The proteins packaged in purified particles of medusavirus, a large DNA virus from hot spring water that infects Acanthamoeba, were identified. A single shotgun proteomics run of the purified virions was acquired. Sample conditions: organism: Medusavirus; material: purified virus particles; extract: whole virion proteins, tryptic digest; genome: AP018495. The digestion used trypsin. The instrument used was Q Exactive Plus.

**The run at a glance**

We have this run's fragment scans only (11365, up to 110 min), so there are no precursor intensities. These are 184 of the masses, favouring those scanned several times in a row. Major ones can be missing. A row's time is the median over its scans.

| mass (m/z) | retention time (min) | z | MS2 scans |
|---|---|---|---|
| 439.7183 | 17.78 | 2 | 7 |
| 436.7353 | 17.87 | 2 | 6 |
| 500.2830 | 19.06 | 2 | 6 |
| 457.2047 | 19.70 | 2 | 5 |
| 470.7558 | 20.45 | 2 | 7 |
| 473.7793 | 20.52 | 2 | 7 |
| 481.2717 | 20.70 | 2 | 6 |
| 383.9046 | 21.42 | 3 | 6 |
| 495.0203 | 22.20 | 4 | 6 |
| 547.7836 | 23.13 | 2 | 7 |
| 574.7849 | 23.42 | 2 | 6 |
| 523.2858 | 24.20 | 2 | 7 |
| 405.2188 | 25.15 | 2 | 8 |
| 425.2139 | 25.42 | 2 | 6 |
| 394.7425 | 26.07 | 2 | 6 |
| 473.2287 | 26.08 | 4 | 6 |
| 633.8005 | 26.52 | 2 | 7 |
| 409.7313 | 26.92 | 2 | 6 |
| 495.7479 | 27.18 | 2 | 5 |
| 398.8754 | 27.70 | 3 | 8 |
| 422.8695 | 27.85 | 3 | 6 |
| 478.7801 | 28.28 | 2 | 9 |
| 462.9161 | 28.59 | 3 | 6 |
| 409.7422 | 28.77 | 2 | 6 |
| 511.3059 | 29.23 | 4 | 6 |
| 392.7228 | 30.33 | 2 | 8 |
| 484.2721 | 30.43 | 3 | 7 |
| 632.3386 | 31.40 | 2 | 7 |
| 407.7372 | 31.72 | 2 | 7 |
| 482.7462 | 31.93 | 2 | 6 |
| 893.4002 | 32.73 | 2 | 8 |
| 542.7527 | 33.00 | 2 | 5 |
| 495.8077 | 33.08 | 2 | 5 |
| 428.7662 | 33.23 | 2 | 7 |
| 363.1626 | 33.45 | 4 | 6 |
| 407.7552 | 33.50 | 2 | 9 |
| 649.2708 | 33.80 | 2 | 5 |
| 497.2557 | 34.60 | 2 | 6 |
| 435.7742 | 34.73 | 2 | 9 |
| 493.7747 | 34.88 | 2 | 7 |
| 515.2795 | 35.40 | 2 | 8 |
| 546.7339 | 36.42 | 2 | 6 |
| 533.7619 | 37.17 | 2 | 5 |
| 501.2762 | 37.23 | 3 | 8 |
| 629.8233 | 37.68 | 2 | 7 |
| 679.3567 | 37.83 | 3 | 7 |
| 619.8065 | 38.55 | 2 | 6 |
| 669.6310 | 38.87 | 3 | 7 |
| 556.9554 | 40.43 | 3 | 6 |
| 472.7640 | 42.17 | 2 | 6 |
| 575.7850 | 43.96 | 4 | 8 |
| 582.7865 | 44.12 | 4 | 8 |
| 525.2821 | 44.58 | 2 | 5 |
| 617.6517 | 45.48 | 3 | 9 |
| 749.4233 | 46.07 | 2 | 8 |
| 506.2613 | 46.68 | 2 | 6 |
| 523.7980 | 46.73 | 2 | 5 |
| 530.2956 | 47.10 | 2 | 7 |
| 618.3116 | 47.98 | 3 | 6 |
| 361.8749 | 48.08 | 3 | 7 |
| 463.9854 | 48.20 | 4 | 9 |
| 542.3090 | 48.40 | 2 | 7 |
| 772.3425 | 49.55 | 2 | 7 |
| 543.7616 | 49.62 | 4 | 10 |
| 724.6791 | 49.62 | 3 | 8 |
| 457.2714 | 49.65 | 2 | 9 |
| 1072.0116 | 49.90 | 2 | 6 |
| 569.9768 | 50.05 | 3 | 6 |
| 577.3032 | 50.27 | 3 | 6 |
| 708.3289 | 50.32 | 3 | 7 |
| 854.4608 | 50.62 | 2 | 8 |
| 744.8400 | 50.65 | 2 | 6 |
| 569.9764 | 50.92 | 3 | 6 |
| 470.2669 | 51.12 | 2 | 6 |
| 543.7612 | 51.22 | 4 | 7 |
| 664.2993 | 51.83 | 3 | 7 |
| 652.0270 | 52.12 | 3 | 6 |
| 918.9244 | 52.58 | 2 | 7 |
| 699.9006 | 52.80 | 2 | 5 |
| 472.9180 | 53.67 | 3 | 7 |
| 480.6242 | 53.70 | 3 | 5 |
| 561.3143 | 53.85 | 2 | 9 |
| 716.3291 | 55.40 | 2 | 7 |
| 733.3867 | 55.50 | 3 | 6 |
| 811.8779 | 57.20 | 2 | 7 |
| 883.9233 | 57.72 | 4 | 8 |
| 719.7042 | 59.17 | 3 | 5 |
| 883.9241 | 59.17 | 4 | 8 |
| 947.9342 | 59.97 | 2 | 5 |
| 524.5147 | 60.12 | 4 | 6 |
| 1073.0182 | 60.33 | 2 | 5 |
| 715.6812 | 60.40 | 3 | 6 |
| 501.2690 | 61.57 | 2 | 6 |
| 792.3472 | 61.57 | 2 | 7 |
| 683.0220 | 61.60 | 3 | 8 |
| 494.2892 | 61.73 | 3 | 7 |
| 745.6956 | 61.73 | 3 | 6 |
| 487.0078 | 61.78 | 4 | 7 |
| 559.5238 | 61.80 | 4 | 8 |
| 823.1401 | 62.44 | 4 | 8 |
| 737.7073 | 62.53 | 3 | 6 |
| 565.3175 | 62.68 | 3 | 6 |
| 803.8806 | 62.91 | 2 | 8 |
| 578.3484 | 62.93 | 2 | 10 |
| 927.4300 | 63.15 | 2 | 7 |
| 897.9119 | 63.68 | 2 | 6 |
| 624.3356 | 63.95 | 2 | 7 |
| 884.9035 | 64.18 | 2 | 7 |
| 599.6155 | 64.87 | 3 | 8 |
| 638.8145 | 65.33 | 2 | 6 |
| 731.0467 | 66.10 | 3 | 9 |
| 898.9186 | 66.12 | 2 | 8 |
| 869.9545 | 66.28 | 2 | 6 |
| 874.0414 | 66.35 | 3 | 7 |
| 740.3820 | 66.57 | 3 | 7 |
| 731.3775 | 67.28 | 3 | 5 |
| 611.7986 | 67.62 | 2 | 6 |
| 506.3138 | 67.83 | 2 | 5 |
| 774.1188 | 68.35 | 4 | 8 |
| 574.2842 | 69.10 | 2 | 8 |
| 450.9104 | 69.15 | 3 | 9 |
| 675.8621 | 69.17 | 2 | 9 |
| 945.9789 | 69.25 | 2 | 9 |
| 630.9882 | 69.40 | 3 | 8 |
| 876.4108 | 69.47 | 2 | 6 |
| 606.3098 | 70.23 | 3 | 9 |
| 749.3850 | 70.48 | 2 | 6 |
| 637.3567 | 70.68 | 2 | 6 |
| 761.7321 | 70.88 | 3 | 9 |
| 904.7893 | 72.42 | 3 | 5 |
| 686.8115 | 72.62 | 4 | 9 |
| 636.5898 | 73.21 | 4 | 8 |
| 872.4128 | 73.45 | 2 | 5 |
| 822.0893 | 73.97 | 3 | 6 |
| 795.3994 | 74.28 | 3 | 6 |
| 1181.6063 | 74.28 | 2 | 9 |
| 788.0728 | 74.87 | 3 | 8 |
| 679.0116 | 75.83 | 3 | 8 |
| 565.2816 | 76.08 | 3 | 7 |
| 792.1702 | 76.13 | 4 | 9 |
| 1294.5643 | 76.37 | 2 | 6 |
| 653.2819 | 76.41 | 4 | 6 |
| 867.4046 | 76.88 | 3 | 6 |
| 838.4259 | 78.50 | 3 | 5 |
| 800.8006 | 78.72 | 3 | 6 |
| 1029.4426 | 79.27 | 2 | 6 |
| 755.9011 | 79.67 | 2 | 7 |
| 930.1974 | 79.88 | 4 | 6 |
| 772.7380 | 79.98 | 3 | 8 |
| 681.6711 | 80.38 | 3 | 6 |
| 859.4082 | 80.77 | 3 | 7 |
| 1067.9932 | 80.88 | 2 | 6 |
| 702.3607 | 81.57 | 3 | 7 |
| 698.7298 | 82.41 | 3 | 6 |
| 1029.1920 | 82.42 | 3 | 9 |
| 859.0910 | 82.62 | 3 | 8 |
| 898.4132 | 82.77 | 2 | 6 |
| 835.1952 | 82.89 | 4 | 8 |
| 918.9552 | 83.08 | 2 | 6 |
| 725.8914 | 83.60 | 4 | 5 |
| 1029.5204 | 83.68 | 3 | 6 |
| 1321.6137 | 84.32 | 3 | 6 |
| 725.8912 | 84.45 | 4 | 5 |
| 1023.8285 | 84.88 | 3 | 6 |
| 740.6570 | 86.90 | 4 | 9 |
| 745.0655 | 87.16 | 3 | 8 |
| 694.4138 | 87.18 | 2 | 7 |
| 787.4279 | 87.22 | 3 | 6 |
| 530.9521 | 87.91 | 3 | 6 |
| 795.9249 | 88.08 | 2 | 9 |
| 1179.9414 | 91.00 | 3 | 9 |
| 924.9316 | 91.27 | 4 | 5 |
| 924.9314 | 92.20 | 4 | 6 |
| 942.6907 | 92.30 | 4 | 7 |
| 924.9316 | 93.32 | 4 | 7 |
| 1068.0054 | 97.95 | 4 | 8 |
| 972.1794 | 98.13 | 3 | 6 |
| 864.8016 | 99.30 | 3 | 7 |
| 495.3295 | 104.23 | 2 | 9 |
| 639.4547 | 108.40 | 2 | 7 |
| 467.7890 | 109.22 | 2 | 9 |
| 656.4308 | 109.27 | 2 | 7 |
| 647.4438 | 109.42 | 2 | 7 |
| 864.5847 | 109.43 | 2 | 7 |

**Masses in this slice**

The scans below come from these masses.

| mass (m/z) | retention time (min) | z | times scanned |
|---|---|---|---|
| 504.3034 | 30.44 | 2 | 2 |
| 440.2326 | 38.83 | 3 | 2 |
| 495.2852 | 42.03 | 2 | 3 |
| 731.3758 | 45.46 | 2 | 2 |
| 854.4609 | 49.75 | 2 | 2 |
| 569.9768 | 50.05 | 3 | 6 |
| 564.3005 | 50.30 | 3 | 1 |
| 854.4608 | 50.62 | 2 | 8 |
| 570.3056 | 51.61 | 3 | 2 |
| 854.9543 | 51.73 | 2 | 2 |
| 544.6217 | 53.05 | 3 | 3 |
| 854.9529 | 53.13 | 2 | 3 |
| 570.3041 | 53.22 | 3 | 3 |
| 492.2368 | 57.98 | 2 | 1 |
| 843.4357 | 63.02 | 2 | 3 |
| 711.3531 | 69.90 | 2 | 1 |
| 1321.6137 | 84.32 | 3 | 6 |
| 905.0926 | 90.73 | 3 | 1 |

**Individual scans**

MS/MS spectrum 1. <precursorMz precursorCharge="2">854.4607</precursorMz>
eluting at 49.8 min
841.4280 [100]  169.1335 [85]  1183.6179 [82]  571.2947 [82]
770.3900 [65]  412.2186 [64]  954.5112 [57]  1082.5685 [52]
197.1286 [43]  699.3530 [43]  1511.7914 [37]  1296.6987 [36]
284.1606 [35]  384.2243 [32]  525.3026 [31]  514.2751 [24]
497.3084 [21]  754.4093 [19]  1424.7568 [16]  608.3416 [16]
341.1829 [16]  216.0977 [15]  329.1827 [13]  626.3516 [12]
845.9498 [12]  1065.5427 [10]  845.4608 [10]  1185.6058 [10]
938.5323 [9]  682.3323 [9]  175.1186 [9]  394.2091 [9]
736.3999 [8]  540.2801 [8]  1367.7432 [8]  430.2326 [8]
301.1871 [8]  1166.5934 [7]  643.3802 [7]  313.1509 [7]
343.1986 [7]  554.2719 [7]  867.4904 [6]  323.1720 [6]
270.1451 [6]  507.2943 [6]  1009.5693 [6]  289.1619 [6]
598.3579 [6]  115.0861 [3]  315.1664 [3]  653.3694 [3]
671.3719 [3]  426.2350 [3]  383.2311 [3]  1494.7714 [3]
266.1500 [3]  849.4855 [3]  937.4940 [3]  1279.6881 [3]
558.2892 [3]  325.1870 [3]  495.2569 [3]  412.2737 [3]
Ranking:
- PVSGALTQLAAQGPQNR (99%)
Marked peaks: {"y1": 175.1186, "y2": 289.1619, "y4": 514.2751, "y5": 571.2947, "y6": 699.3530, "y7": 770.3900, "y8": 841.4280, "y9": 954.5112, "y10": 1082.5685, "y11": 1183.6179, "y12": 1296.6987, "y13": 1367.7432, "y14": 1424.7568, "y15": 1511.7914, "b2": 197.1286, "b3": 284.1606, "b4": 341.1829, "b5": 412.2186, "b6": 525.3026, "b7": 626.3516, "b8": 754.4093, "b9": 867.4904, "b10": 938.5323, "b11": 1009.5693, "y5-NH3": 554.2719, "y6-NH3": 682.3323, "y9-NH3": 937.4940, "y10-NH3": 1065.5427, "y11-NH3": 1166.5934, "y15-NH3": 1494.7714, "b3-H2O": 266.1500, "b4-H2O": 323.1720, "b5-H2O": 394.2091, "b6-H2O": 507.2943, "b7-H2O": 608.3416, "b8-H2O": 736.3999, "b9-H2O": 849.4855, "a2": 169.1335, "a5": 384.2243, "a6": 497.3084, "a7": 598.3579, "precursor-H2O++": 845.4608, "precursor-NH3++": 845.9498, "int SGA": 216.0977, "int VSGA": 315.1664, "int LTQ-H2O": 325.1870, "int SGAL": 329.1827, "int LTQ": 343.1986}

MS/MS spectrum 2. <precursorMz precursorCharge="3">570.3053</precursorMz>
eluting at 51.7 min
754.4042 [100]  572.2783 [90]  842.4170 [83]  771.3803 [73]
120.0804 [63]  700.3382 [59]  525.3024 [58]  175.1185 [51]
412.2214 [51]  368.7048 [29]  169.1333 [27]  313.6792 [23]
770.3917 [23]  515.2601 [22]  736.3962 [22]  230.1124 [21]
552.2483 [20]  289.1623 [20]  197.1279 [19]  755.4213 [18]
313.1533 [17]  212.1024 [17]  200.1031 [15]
Compared with scan 1, this peptide measures about 0.99 Da heavier. Shared peaks include scan 1's b2, b5, b6, b8, y1 and y2. Shifted by that mass: scan 1's y4 to 515.2601, y5 to 572.2783, y6 to 700.3382, y7 to 771.3803, y8 to 842.4170.
Ranking:
- PVSGALTQLAAQGPQ(+0.98)NR (65%)
- PVSGALTQLAAQGPQN(+0.98)R (30%)
Localization is not certain.
Marked peaks for the leading candidate: {"y1": 175.1185, "y2": 289.1623, "y4": 515.2601, "y5": 572.2783, "y6": 700.3382, "y7": 771.3803, "y8": 842.4170, "b2": 197.1279, "b5": 412.2214, "b6": 525.3024, "b8": 754.4042, "b8-H2O": 736.3962, "a2": 169.1333, "int AQ": 200.1031, "int TQ-H2O": 212.1024, "int TQ": 230.1124}

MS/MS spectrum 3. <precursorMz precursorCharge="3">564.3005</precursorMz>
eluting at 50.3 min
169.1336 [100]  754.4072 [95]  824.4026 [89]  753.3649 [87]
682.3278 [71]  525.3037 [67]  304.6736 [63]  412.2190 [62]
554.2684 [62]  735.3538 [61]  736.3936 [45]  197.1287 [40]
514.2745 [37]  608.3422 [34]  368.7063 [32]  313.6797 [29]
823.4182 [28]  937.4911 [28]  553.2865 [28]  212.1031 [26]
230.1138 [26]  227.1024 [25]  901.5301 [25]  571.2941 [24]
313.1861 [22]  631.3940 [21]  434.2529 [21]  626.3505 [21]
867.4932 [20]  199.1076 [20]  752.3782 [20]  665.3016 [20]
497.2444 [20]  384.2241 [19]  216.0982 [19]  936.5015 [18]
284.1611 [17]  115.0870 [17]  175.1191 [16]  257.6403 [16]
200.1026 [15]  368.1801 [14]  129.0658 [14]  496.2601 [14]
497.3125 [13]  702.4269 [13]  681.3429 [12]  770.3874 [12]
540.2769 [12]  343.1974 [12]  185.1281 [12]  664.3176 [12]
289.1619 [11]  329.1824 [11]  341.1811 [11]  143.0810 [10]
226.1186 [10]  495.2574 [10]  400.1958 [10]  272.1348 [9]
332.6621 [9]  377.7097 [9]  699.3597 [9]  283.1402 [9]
Ranking: unassigned

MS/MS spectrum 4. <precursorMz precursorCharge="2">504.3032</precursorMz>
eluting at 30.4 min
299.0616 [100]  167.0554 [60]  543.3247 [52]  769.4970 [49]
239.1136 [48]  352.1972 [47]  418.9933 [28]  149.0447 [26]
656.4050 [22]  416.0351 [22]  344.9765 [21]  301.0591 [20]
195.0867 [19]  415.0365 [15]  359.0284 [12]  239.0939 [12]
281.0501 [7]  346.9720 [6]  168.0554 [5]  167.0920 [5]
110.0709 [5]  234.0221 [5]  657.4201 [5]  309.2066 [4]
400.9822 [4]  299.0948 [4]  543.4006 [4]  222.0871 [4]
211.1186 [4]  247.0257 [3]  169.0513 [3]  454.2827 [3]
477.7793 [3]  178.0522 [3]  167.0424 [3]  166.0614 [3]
Ranking: unassigned

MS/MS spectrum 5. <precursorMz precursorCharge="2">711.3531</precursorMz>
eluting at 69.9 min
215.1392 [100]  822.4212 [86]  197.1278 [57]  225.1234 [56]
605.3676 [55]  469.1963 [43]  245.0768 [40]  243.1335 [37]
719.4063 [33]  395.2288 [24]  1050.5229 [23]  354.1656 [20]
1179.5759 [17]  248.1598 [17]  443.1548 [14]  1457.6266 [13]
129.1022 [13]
Ranking:
- ELEDLCNPIFTK (99%)
Marked peaks: {"y2": 248.1598, "y3": 395.2288, "y5": 605.3676, "y6": 719.4063, "y7": 822.4212, "y9": 1050.5229, "y10": 1179.5759, "b2": 243.1335, "y1-H2O": 129.1022, "b2-H2O": 225.1234, "b3-H2O": 354.1656, "b4-H2O": 469.1963, "a2": 215.1392, "int ED": 245.0768}

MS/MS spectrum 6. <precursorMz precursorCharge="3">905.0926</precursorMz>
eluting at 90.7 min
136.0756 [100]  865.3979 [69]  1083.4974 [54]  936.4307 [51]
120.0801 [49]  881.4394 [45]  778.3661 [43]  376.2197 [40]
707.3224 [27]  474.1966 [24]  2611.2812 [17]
Ranking:
- GPVLDVDANPFNDYLFASASEDGTAK (90%)
Marked peaks: {"y4": 376.2197, "y7": 707.3224, "y8": 778.3661, "y9": 865.3979, "y10": 936.4307, "y11": 1083.4974, "b9": 881.4394, "int PFND": 474.1966, "imm F": 120.0801, "imm Y": 136.0756}

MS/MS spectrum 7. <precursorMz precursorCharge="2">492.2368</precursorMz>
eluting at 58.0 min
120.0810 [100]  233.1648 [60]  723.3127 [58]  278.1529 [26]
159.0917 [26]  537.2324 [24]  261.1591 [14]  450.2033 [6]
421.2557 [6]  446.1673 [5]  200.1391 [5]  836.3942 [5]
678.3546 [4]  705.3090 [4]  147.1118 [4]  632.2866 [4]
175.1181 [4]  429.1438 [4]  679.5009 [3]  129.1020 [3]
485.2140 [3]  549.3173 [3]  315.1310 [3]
Ranking:
- FLWSGDMK (98%)
Marked peaks: {"y1": 147.1118, "y2": 278.1529, "y4": 450.2033, "y5": 537.2324, "y6": 723.3127, "y7": 836.3942, "b2": 261.1591, "y1-H2O": 129.1020, "a2": 233.1648, "int WSGD": 446.1673, "imm F": 120.0810, "imm W": 159.0917}

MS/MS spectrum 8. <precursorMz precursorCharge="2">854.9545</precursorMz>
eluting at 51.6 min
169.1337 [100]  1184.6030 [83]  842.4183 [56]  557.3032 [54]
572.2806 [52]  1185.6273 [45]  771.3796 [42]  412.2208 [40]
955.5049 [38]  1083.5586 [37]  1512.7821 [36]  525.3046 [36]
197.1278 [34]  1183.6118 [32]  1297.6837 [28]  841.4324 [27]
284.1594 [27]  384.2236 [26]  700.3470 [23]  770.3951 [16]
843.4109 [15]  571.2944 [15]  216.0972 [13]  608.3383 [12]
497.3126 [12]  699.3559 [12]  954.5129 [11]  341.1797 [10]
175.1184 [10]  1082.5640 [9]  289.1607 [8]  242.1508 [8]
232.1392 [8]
Relative to scan 1, the neutral mass is about 0.99 Da heavier. Shared peaks include that scan's b2, b3, b4, b5, b6, y1 and y2. Shifted by that mass: that scan's y5 to 572.2806, y6 to 700.3470, y7 to 771.3796, y8 to 842.4183, y9 to 955.5049.
Ranking:
- PVSGALTQLAAQGPQ(+0.98)NR (55%)
- PVSGALTQLAAQ(+0.98)GPQNR (35%)
- PVSGALTQLAAQGPQN(+0.98)R (5%)
Localization is not certain.
Marked peaks for the leading candidate: {"y1": 175.1184, "y2": 289.1607, "y5": 572.2806, "y6": 700.3470, "y7": 771.3796, "y8": 842.4183, "y9": 955.5049, "y10": 1083.5586, "y11": 1184.6030, "y12": 1297.6837, "y15": 1512.7821, "b2": 197.1278, "b3": 284.1594, "b4": 341.1797, "b5": 412.2208, "b6": 525.3046, "b7-H2O": 608.3383, "a2": 169.1337, "a5": 384.2236, "a6": 497.3126, "int SGA": 216.0972, "int QL": 242.1508}

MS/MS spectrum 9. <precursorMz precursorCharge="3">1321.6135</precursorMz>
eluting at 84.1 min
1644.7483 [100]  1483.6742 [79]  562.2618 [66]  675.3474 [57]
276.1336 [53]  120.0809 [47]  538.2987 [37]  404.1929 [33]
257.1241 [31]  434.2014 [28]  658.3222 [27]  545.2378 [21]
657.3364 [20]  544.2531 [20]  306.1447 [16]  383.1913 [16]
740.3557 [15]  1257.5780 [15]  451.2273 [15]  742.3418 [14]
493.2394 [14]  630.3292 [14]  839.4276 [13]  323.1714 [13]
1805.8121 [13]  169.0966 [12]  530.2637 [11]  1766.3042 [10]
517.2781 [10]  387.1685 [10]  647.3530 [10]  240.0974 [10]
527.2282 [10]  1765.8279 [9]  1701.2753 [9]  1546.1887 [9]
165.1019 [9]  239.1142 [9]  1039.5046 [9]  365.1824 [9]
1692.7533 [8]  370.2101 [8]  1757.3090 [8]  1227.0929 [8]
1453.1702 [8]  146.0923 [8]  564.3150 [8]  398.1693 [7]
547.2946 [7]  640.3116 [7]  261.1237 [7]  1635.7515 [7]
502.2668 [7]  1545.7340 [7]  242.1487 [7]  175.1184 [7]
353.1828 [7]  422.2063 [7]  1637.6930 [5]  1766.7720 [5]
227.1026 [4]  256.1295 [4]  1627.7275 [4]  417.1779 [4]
Ranking: no confident match

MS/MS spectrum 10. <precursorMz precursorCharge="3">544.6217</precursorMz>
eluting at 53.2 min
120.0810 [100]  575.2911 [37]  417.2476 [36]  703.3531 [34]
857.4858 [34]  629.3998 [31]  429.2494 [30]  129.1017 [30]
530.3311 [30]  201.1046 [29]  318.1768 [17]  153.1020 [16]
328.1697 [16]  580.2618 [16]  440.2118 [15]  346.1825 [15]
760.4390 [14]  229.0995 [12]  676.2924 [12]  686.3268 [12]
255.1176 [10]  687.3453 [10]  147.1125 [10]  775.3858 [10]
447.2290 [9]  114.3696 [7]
Ranking:
- VKDMDSVPMVLVGNK (99%)
Marked peaks: {"y1": 147.1125, "y3": 318.1768, "y4": 417.2476, "y5": 530.3311, "y6": 629.3998, "y7": 760.4390, "y8": 857.4858, "y8++": 429.2494, "b6": 676.2924, "y1-H2O": 129.1017, "int VPM": 328.1697}

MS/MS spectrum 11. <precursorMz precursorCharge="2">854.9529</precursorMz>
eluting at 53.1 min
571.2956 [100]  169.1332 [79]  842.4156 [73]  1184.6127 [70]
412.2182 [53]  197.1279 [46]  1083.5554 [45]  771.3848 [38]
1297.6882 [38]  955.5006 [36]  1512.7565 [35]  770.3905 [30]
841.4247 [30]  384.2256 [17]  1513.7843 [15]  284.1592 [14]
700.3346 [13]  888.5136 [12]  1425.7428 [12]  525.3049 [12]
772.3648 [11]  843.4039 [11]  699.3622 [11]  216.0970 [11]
Compared with scan 1, the neutral mass is about 0.98 Da heavier. Recurring here: scan 1's b2, b3, b5, b6 and y5. Moved by the same mass: that scan's y6 to 700.3346, y7 to 771.3848, y8 to 842.4156, y9 to 955.5006, y10 to 1083.5554.
Ranking:
- PVSGALTQLAAQ(+0.98)GPQNR (95%)
Marked peaks: {"y5": 571.2956, "y6": 700.3346, "y7": 771.3848, "y8": 842.4156, "y9": 955.5006, "y10": 1083.5554, "y11": 1184.6127, "y12": 1297.6882, "y14": 1425.7428, "y15": 1512.7565, "b2": 197.1279, "b3": 284.1592, "b5": 412.2182, "b6": 525.3049, "a2": 169.1332, "a5": 384.2256, "int SGA": 216.0970}

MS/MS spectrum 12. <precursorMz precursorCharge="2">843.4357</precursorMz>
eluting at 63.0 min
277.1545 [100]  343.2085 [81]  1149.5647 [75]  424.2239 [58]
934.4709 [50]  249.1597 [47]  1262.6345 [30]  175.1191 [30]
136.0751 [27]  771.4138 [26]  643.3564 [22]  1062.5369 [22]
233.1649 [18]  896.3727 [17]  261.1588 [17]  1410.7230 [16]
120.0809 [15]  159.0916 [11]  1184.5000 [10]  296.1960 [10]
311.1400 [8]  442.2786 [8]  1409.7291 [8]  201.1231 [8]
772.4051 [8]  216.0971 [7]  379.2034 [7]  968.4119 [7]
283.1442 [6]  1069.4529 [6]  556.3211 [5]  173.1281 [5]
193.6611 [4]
Ranking:
- IYFLSQYQSNVPAR (99%)
Marked peaks: {"y1": 175.1191, "y3": 343.2085, "y4": 442.2786, "y5": 556.3211, "y6": 643.3564, "y7": 771.4138, "y8": 934.4709, "y9": 1062.5369, "y10": 1149.5647, "y11": 1262.6345, "y12": 1409.7291, "b2": 277.1545, "b3": 424.2239, "a2": 249.1597, "int LS-CO": 173.1281, "int LS": 201.1231, "int SQ": 216.0971, "int FL-CO": 233.1649, "int FL": 261.1588, "int YF-CO": 283.1442, "int YF": 311.1400, "imm F": 120.0809, "imm Y": 136.0751}

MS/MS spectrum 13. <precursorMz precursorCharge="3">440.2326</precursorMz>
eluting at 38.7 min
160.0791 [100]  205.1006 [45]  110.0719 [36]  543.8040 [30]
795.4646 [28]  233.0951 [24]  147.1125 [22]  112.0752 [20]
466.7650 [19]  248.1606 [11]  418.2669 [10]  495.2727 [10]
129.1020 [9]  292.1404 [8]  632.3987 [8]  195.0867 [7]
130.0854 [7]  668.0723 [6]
Ranking:
- MTPGHYTLGLTK (99%)
Marked peaks: {"y1": 147.1125, "y2": 248.1606, "y4": 418.2669, "y6": 632.3987, "y7": 795.4646, "y8++": 466.7650, "y9++": 495.2727, "y10++": 543.8040, "b2": 233.0951, "y1-H2O": 129.1020, "y1-NH3": 130.0854, "a2": 205.1006, "int GH": 195.0867, "int PGH": 292.1404, "imm H": 110.0719}

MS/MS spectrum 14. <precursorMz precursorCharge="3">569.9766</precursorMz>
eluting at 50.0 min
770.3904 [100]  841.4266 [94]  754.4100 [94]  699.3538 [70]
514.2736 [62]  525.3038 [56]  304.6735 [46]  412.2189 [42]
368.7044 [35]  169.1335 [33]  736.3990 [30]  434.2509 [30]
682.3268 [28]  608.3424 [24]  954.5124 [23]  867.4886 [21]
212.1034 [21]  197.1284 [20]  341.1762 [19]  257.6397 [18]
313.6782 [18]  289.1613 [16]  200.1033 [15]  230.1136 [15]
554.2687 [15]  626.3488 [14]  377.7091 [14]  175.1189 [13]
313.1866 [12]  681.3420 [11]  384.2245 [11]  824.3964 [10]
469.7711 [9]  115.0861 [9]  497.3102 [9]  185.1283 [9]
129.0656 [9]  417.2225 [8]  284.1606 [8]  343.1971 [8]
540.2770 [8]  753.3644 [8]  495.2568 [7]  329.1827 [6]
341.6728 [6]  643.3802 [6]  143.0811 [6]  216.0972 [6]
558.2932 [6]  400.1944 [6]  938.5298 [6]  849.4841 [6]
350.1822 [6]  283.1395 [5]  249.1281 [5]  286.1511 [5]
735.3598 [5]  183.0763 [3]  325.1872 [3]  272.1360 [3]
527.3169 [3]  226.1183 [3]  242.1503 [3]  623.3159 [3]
Same neutral mass as scan 1, at another charge and at about the same time. The peaks in common include scan 1's b10, y1, y2, y4, y6, y7, y8 and y9.
Ranking:
- PVSGALTQLAAQGPQNR (99%)
Marked peaks: {"y1": 175.1189, "y2": 289.1613, "y3": 417.2225, "y4": 514.2736, "y4++": 257.6397, "y5++": 286.1511, "y6": 699.3538, "y6++": 350.1822, "y7": 770.3904, "y8": 841.4266, "y9": 954.5124, "b2": 197.1284, "b3": 284.1606, "b5": 412.2189, "b6": 525.3038, "b7": 626.3488, "b8": 754.4100, "b9": 867.4886, "b10": 938.5298, "y2-NH3": 272.1360, "y3-NH3": 400.1944, "y4-NH3++": 249.1281, "y5-NH3": 554.2687, "y6-NH3": 682.3268, "y7-NH3": 753.3644, "y8-NH3": 824.3964, "b7-H2O": 608.3424, "b8-H2O": 736.3990, "b9-H2O": 849.4841, "a2": 169.1335, "a5": 384.2245, "a6": 497.3102, "int AA-CO": 115.0861, "int GA": 129.0656, "int AA": 143.0811, "int AL": 185.1283, "int AQ": 200.1033, "int TQ-H2O": 212.1034, "int SGA": 216.0972, "int PQ": 226.1183, "int TQ": 230.1136, "int QL": 242.1503, "int QGP": 283.1395, "int QLA": 313.1866, "int LTQ-H2O": 325.1872, "int SGAL": 329.1827, "int LTQ": 343.1971}

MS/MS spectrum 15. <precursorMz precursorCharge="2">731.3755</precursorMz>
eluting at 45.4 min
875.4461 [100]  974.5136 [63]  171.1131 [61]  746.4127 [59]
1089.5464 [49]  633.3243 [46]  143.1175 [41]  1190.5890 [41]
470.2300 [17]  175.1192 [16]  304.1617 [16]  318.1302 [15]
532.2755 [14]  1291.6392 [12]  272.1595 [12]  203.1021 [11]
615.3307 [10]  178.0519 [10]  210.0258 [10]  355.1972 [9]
Ranking:
- VATTDVELTVEER (99%)
Marked peaks: {"y1": 175.1192, "y2": 304.1617, "y4": 532.2755, "y5": 633.3243, "y6": 746.4127, "y7": 875.4461, "y8": 974.5136, "y9": 1089.5464, "y10": 1190.5890, "y11": 1291.6392, "b2": 171.1131, "b3": 272.1595, "b4-H2O": 355.1972, "b5-H2O": 470.2300, "a2": 143.1175, "int TT": 203.1021, "int TTD": 318.1302}

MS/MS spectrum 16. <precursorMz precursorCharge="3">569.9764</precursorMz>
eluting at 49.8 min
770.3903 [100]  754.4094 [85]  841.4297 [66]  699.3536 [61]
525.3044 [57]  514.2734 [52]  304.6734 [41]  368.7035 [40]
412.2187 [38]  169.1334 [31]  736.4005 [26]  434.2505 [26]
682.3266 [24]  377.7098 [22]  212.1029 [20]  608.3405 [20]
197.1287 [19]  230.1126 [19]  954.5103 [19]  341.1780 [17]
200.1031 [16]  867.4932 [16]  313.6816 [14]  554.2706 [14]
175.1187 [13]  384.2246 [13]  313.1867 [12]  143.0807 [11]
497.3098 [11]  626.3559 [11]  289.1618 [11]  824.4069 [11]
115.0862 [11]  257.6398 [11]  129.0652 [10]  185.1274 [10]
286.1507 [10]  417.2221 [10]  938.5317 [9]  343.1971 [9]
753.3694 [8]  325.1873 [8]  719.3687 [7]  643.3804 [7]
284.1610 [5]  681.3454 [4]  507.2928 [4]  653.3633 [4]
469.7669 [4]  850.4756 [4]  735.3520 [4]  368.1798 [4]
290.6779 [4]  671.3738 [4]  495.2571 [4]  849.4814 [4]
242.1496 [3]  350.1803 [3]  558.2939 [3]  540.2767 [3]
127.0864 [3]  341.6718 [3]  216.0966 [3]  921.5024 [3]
The same neutral mass as scan 1, in a different charge state and at about the same time. Recurring here: that scan's b10, y1, y2, y4, y6, y7, y8 and y9.
Ranking:
- PVSGALTQLAAQGPQNR (99%)
Marked peaks: {"y1": 175.1187, "y2": 289.1618, "y3": 417.2221, "y4": 514.2734, "y4++": 257.6398, "y5++": 286.1507, "y6": 699.3536, "y6++": 350.1803, "y7": 770.3903, "y8": 841.4297, "y9": 954.5103, "b2": 197.1287, "b3": 284.1610, "b4": 341.1780, "b5": 412.2187, "b6": 525.3044, "b7": 626.3559, "b8": 754.4094, "b9": 867.4932, "b10": 938.5317, "y5-NH3": 554.2706, "y6-NH3": 682.3266, "y7-NH3": 753.3694, "y8-NH3": 824.4069, "b6-H2O": 507.2928, "b7-H2O": 608.3405, "b8-H2O": 736.4005, "b9-H2O": 849.4814, "b10-NH3": 921.5024, "a2": 169.1334, "a4": 313.1867, "a5": 384.2246, "a6": 497.3098, "int AA-CO": 115.0862, "int GA": 129.0652, "int AA": 143.0807, "int AL": 185.1274, "int AQ": 200.1031, "int TQ-H2O": 212.1029, "int SGA": 216.0966, "int TQ": 230.1126, "int QL": 242.1496, "int LTQ-H2O": 325.1873, "int LTQ": 343.1971}

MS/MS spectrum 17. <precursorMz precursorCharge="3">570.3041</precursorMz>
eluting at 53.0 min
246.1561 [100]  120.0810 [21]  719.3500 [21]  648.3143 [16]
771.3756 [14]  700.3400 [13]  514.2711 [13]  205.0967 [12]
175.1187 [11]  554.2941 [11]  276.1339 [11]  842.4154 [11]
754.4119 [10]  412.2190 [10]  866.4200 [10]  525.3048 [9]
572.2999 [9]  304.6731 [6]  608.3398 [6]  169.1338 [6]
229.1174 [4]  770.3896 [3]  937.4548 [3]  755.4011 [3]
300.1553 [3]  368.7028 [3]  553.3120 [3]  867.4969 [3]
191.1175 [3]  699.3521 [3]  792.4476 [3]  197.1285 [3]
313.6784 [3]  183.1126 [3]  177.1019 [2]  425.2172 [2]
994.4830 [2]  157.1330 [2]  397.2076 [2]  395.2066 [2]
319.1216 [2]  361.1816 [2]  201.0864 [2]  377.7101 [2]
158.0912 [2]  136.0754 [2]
Same neutral mass as scan 11, in a different charge state and at about the same time. Recurring here: that scan's b2, b5, b6, y6, y7 and y8.
Ranking:
- PVSGALTQLAAQ(+0.98)GPQNR (90%)
Marked peaks: {"y1": 175.1187, "y4": 514.2711, "y6": 700.3400, "y7": 771.3756, "y8": 842.4154, "b2": 197.1285, "b5": 412.2190, "b6": 525.3048, "b8": 754.4119, "b9": 867.4969, "y1-NH3": 158.0912, "b7-H2O": 608.3398, "a2": 169.1338}

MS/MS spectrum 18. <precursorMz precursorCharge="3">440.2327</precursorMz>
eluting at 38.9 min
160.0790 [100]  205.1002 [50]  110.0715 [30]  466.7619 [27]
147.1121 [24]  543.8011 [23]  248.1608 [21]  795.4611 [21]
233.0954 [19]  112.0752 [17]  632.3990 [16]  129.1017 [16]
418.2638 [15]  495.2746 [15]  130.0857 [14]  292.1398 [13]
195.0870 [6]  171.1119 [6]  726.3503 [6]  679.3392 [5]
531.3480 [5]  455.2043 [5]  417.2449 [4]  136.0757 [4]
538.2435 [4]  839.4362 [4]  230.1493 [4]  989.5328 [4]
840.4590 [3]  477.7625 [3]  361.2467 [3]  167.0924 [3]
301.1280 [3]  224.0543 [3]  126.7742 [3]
Same precursor as scan 13 and at about the same time. The peaks in common include that scan's y1, y2, y4, y6, y7, y8++, y9++ and y10++.
Ranking:
- MTPGHYTLGLTK (99%)
Marked peaks: {"y1": 147.1121, "y2": 248.1608, "y3": 361.2467, "y4": 418.2638, "y5": 531.3480, "y6": 632.3990, "y7": 795.4611, "y8++": 466.7619, "y9": 989.5328, "y9++": 495.2746, "y10++": 543.8011, "b2": 233.0954, "y1-H2O": 129.1017, "y1-NH3": 130.0857, "y2-H2O": 230.1493, "a2": 205.1002, "int GH-CO": 167.0924, "int LG": 171.1119, "int GH": 195.0870, "int PGH": 292.1398, "int HY": 301.1280, "int PGHY": 455.2043, "imm H": 110.0715, "imm Y": 136.0757}

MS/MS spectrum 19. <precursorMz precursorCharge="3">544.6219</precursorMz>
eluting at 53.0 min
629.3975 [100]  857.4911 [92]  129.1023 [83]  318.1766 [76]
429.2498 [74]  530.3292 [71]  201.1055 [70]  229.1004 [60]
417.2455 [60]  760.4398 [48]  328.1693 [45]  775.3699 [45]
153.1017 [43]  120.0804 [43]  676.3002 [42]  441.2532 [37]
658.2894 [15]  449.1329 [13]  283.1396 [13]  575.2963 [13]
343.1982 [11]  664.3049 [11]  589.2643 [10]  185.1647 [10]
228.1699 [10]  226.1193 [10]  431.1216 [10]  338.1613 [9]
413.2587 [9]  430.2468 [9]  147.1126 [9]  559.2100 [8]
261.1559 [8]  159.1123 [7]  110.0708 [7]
Same precursor as scan 10 and at about the same time. Shared peaks include that scan's y1, y3, y4, y5, y6, y7, y8 and y8++.
Ranking:
- VKDMDSVPMVLVGNK (99%)
Marked peaks: {"y1": 147.1126, "y2": 261.1559, "y3": 318.1766, "y4": 417.2455, "y5": 530.3292, "y6": 629.3975, "y7": 760.4398, "y8": 857.4911, "y8++": 429.2498, "b2": 228.1699, "b3": 343.1982, "b5": 589.2643, "b6": 676.3002, "b7": 775.3699, "y1-H2O": 129.1023, "b6-H2O": 658.2894, "int PM-CO": 201.1055, "int PM": 229.1004, "int VPM": 328.1693, "int PMVL": 441.2532, "int DMDS": 449.1329}

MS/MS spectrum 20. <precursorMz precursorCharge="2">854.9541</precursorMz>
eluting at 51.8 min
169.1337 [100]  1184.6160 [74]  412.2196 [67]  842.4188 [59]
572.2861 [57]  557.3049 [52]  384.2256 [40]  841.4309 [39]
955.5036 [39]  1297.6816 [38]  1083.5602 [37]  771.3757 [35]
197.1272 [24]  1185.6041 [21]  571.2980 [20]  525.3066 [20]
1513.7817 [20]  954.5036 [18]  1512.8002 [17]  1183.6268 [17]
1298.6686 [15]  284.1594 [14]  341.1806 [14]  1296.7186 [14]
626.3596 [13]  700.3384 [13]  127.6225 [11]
Same precursor as scan 11. Shared peaks include scan 11's y5, y6, y7, y8, y9, y10, y11 and y12.
Ranking:
- PVSGALTQLAAQ(+0.98)GPQNR (60%)
- PVSGALTQLAAQGPQ(+0.98)NR (30%)
- PVSGALTQLAAQGPQN(+0.98)R (5%)
Localization is not certain.
Marked peaks for the leading candidate: {"y5": 571.2980, "y6": 700.3384, "y7": 771.3757, "y8": 842.4188, "y9": 955.5036, "y10": 1083.5602, "y11": 1184.6160, "y12": 1297.6816, "y15": 1512.8002, "b2": 197.1272, "b3": 284.1594, "b4": 341.1806, "b5": 412.2196, "b6": 525.3066, "b7": 626.3596, "a2": 169.1337, "a5": 384.2256}

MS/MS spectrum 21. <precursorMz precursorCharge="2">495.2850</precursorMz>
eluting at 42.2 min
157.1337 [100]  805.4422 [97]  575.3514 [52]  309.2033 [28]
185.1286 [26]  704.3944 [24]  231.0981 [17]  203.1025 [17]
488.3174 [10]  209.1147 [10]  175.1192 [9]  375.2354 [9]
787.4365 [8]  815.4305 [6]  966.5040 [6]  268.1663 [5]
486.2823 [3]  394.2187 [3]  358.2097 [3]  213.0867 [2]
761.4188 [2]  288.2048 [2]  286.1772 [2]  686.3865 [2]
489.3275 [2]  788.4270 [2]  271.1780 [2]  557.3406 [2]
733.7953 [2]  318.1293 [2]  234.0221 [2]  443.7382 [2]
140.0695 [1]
Ranking:
- AITESLSLR (99%)
Marked peaks: {"y1": 175.1192, "y2": 288.2048, "y3": 375.2354, "y4": 488.3174, "y5": 575.3514, "y6": 704.3944, "y7": 805.4422, "b2": 185.1286, "b3": 286.1772, "y2-NH3": 271.1780, "y3-NH3": 358.2097, "y5-H2O": 557.3406, "y6-H2O": 686.3865, "y7-H2O": 787.4365, "y7-H2O++": 394.2187, "b3-H2O": 268.1663, "a2": 157.1337, "precursor-H2O++": 486.2823, "int TE-CO": 203.1025, "int TE-H2O": 213.0867, "int TE": 231.0981, "int TES": 318.1293}

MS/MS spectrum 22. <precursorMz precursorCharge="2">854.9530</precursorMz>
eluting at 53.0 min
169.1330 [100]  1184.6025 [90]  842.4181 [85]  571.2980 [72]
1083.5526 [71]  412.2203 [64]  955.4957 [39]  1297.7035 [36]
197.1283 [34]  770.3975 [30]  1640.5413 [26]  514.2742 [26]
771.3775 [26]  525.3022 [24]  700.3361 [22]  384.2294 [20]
Same precursor as scan 11 and at about the same time. Recurring here: scan 11's y5, y6, y7, y8, y9, y10, y11 and y12.
Ranking:
- PVSGALTQLAAQ(+0.98)GPQNR (98%)
Marked peaks: {"y4": 514.2742, "y5": 571.2980, "y6": 700.3361, "y7": 771.3775, "y8": 842.4181, "y9": 955.4957, "y10": 1083.5526, "y11": 1184.6025, "y12": 1297.7035, "b2": 197.1283, "b5": 412.2203, "b6": 525.3022, "a2": 169.1330}

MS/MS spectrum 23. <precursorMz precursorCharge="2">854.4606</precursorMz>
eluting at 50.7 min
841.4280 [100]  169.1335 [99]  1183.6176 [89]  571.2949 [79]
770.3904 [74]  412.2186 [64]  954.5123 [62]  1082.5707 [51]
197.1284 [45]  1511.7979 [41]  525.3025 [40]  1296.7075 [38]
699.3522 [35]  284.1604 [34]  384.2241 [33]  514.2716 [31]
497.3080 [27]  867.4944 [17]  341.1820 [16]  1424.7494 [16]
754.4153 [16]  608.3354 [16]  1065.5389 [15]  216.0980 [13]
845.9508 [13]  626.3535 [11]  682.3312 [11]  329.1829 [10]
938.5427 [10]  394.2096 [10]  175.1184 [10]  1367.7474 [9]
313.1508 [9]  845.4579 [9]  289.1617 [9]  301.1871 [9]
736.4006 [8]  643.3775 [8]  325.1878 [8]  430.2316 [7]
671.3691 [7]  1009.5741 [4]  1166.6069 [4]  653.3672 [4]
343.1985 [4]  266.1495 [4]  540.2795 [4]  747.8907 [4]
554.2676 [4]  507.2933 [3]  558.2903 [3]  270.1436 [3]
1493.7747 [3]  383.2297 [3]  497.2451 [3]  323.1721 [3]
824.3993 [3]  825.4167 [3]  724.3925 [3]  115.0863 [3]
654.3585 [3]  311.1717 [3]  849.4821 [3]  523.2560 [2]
The same precursor as scan 1. The peaks in common include that scan's y8, y9, y10, y11, y12, y13, y14 and y15.
Ranking:
- PVSGALTQLAAQGPQNR (99%)
Marked peaks: {"y1": 175.1184, "y2": 289.1617, "y4": 514.2716, "y5": 571.2949, "y6": 699.3522, "y7": 770.3904, "y8": 841.4280, "y9": 954.5123, "y10": 1082.5707, "y11": 1183.6176, "y12": 1296.7075, "y13": 1367.7474, "y14": 1424.7494, "y15": 1511.7979, "b2": 197.1284, "b3": 284.1604, "b4": 341.1820, "b5": 412.2186, "b6": 525.3025, "b7": 626.3535, "b8": 754.4153, "b9": 867.4944, "b11": 1009.5741, "y4-NH3": 497.2451, "y5-NH3": 554.2676, "y6-NH3": 682.3312, "y8-NH3": 824.3993, "y10-NH3": 1065.5389, "y15-H2O": 1493.7747, "y15-NH3++": 747.8907, "b3-H2O": 266.1495, "b4-H2O": 323.1721, "b5-H2O": 394.2096, "b6-H2O": 507.2933, "b7-H2O": 608.3354, "b8-H2O": 736.4006, "b9-H2O": 849.4821, "a2": 169.1335, "a5": 384.2241, "a6": 497.3080, "precursor-H2O++": 845.4579, "precursor-NH3++": 845.9508, "int SGA": 216.0980, "int LTQ-H2O": 325.1878, "int SGAL": 329.1829, "int LTQ": 343.1985}

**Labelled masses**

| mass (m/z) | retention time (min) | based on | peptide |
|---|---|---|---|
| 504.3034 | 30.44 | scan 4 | unknown |
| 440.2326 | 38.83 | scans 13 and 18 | MTPGHYTLGLTK |
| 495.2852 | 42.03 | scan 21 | AITESLSLR |
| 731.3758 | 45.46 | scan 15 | VATTDVELTVEER |
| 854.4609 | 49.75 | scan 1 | PVSGALTQLAAQGPQNR |
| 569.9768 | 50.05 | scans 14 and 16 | PVSGALTQLAAQGPQNR |
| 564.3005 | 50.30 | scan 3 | unknown |
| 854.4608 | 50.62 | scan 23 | PVSGALTQLAAQGPQNR |
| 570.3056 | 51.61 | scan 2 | PVSGALTQLAAQGPQ(+0.98)NR (site uncertain) |
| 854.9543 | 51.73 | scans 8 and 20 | PVSGALTQLAAQ(+0.98)GPQNR (site uncertain) |
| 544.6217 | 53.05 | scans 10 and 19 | VKDMDSVPMVLVGNK |
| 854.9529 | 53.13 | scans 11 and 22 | PVSGALTQLAAQ(+0.98)GPQNR |
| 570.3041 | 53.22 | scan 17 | PVSGALTQLAAQ(+0.98)GPQNR |
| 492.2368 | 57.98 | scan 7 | FLWSGDMK |
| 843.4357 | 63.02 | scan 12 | IYFLSQYQSNVPAR |
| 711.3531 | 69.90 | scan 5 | ELEDLCNPIFTK |
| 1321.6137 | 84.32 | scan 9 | unknown |
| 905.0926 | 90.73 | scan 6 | GPVLDVDANPFNDYLFASASEDGTAK |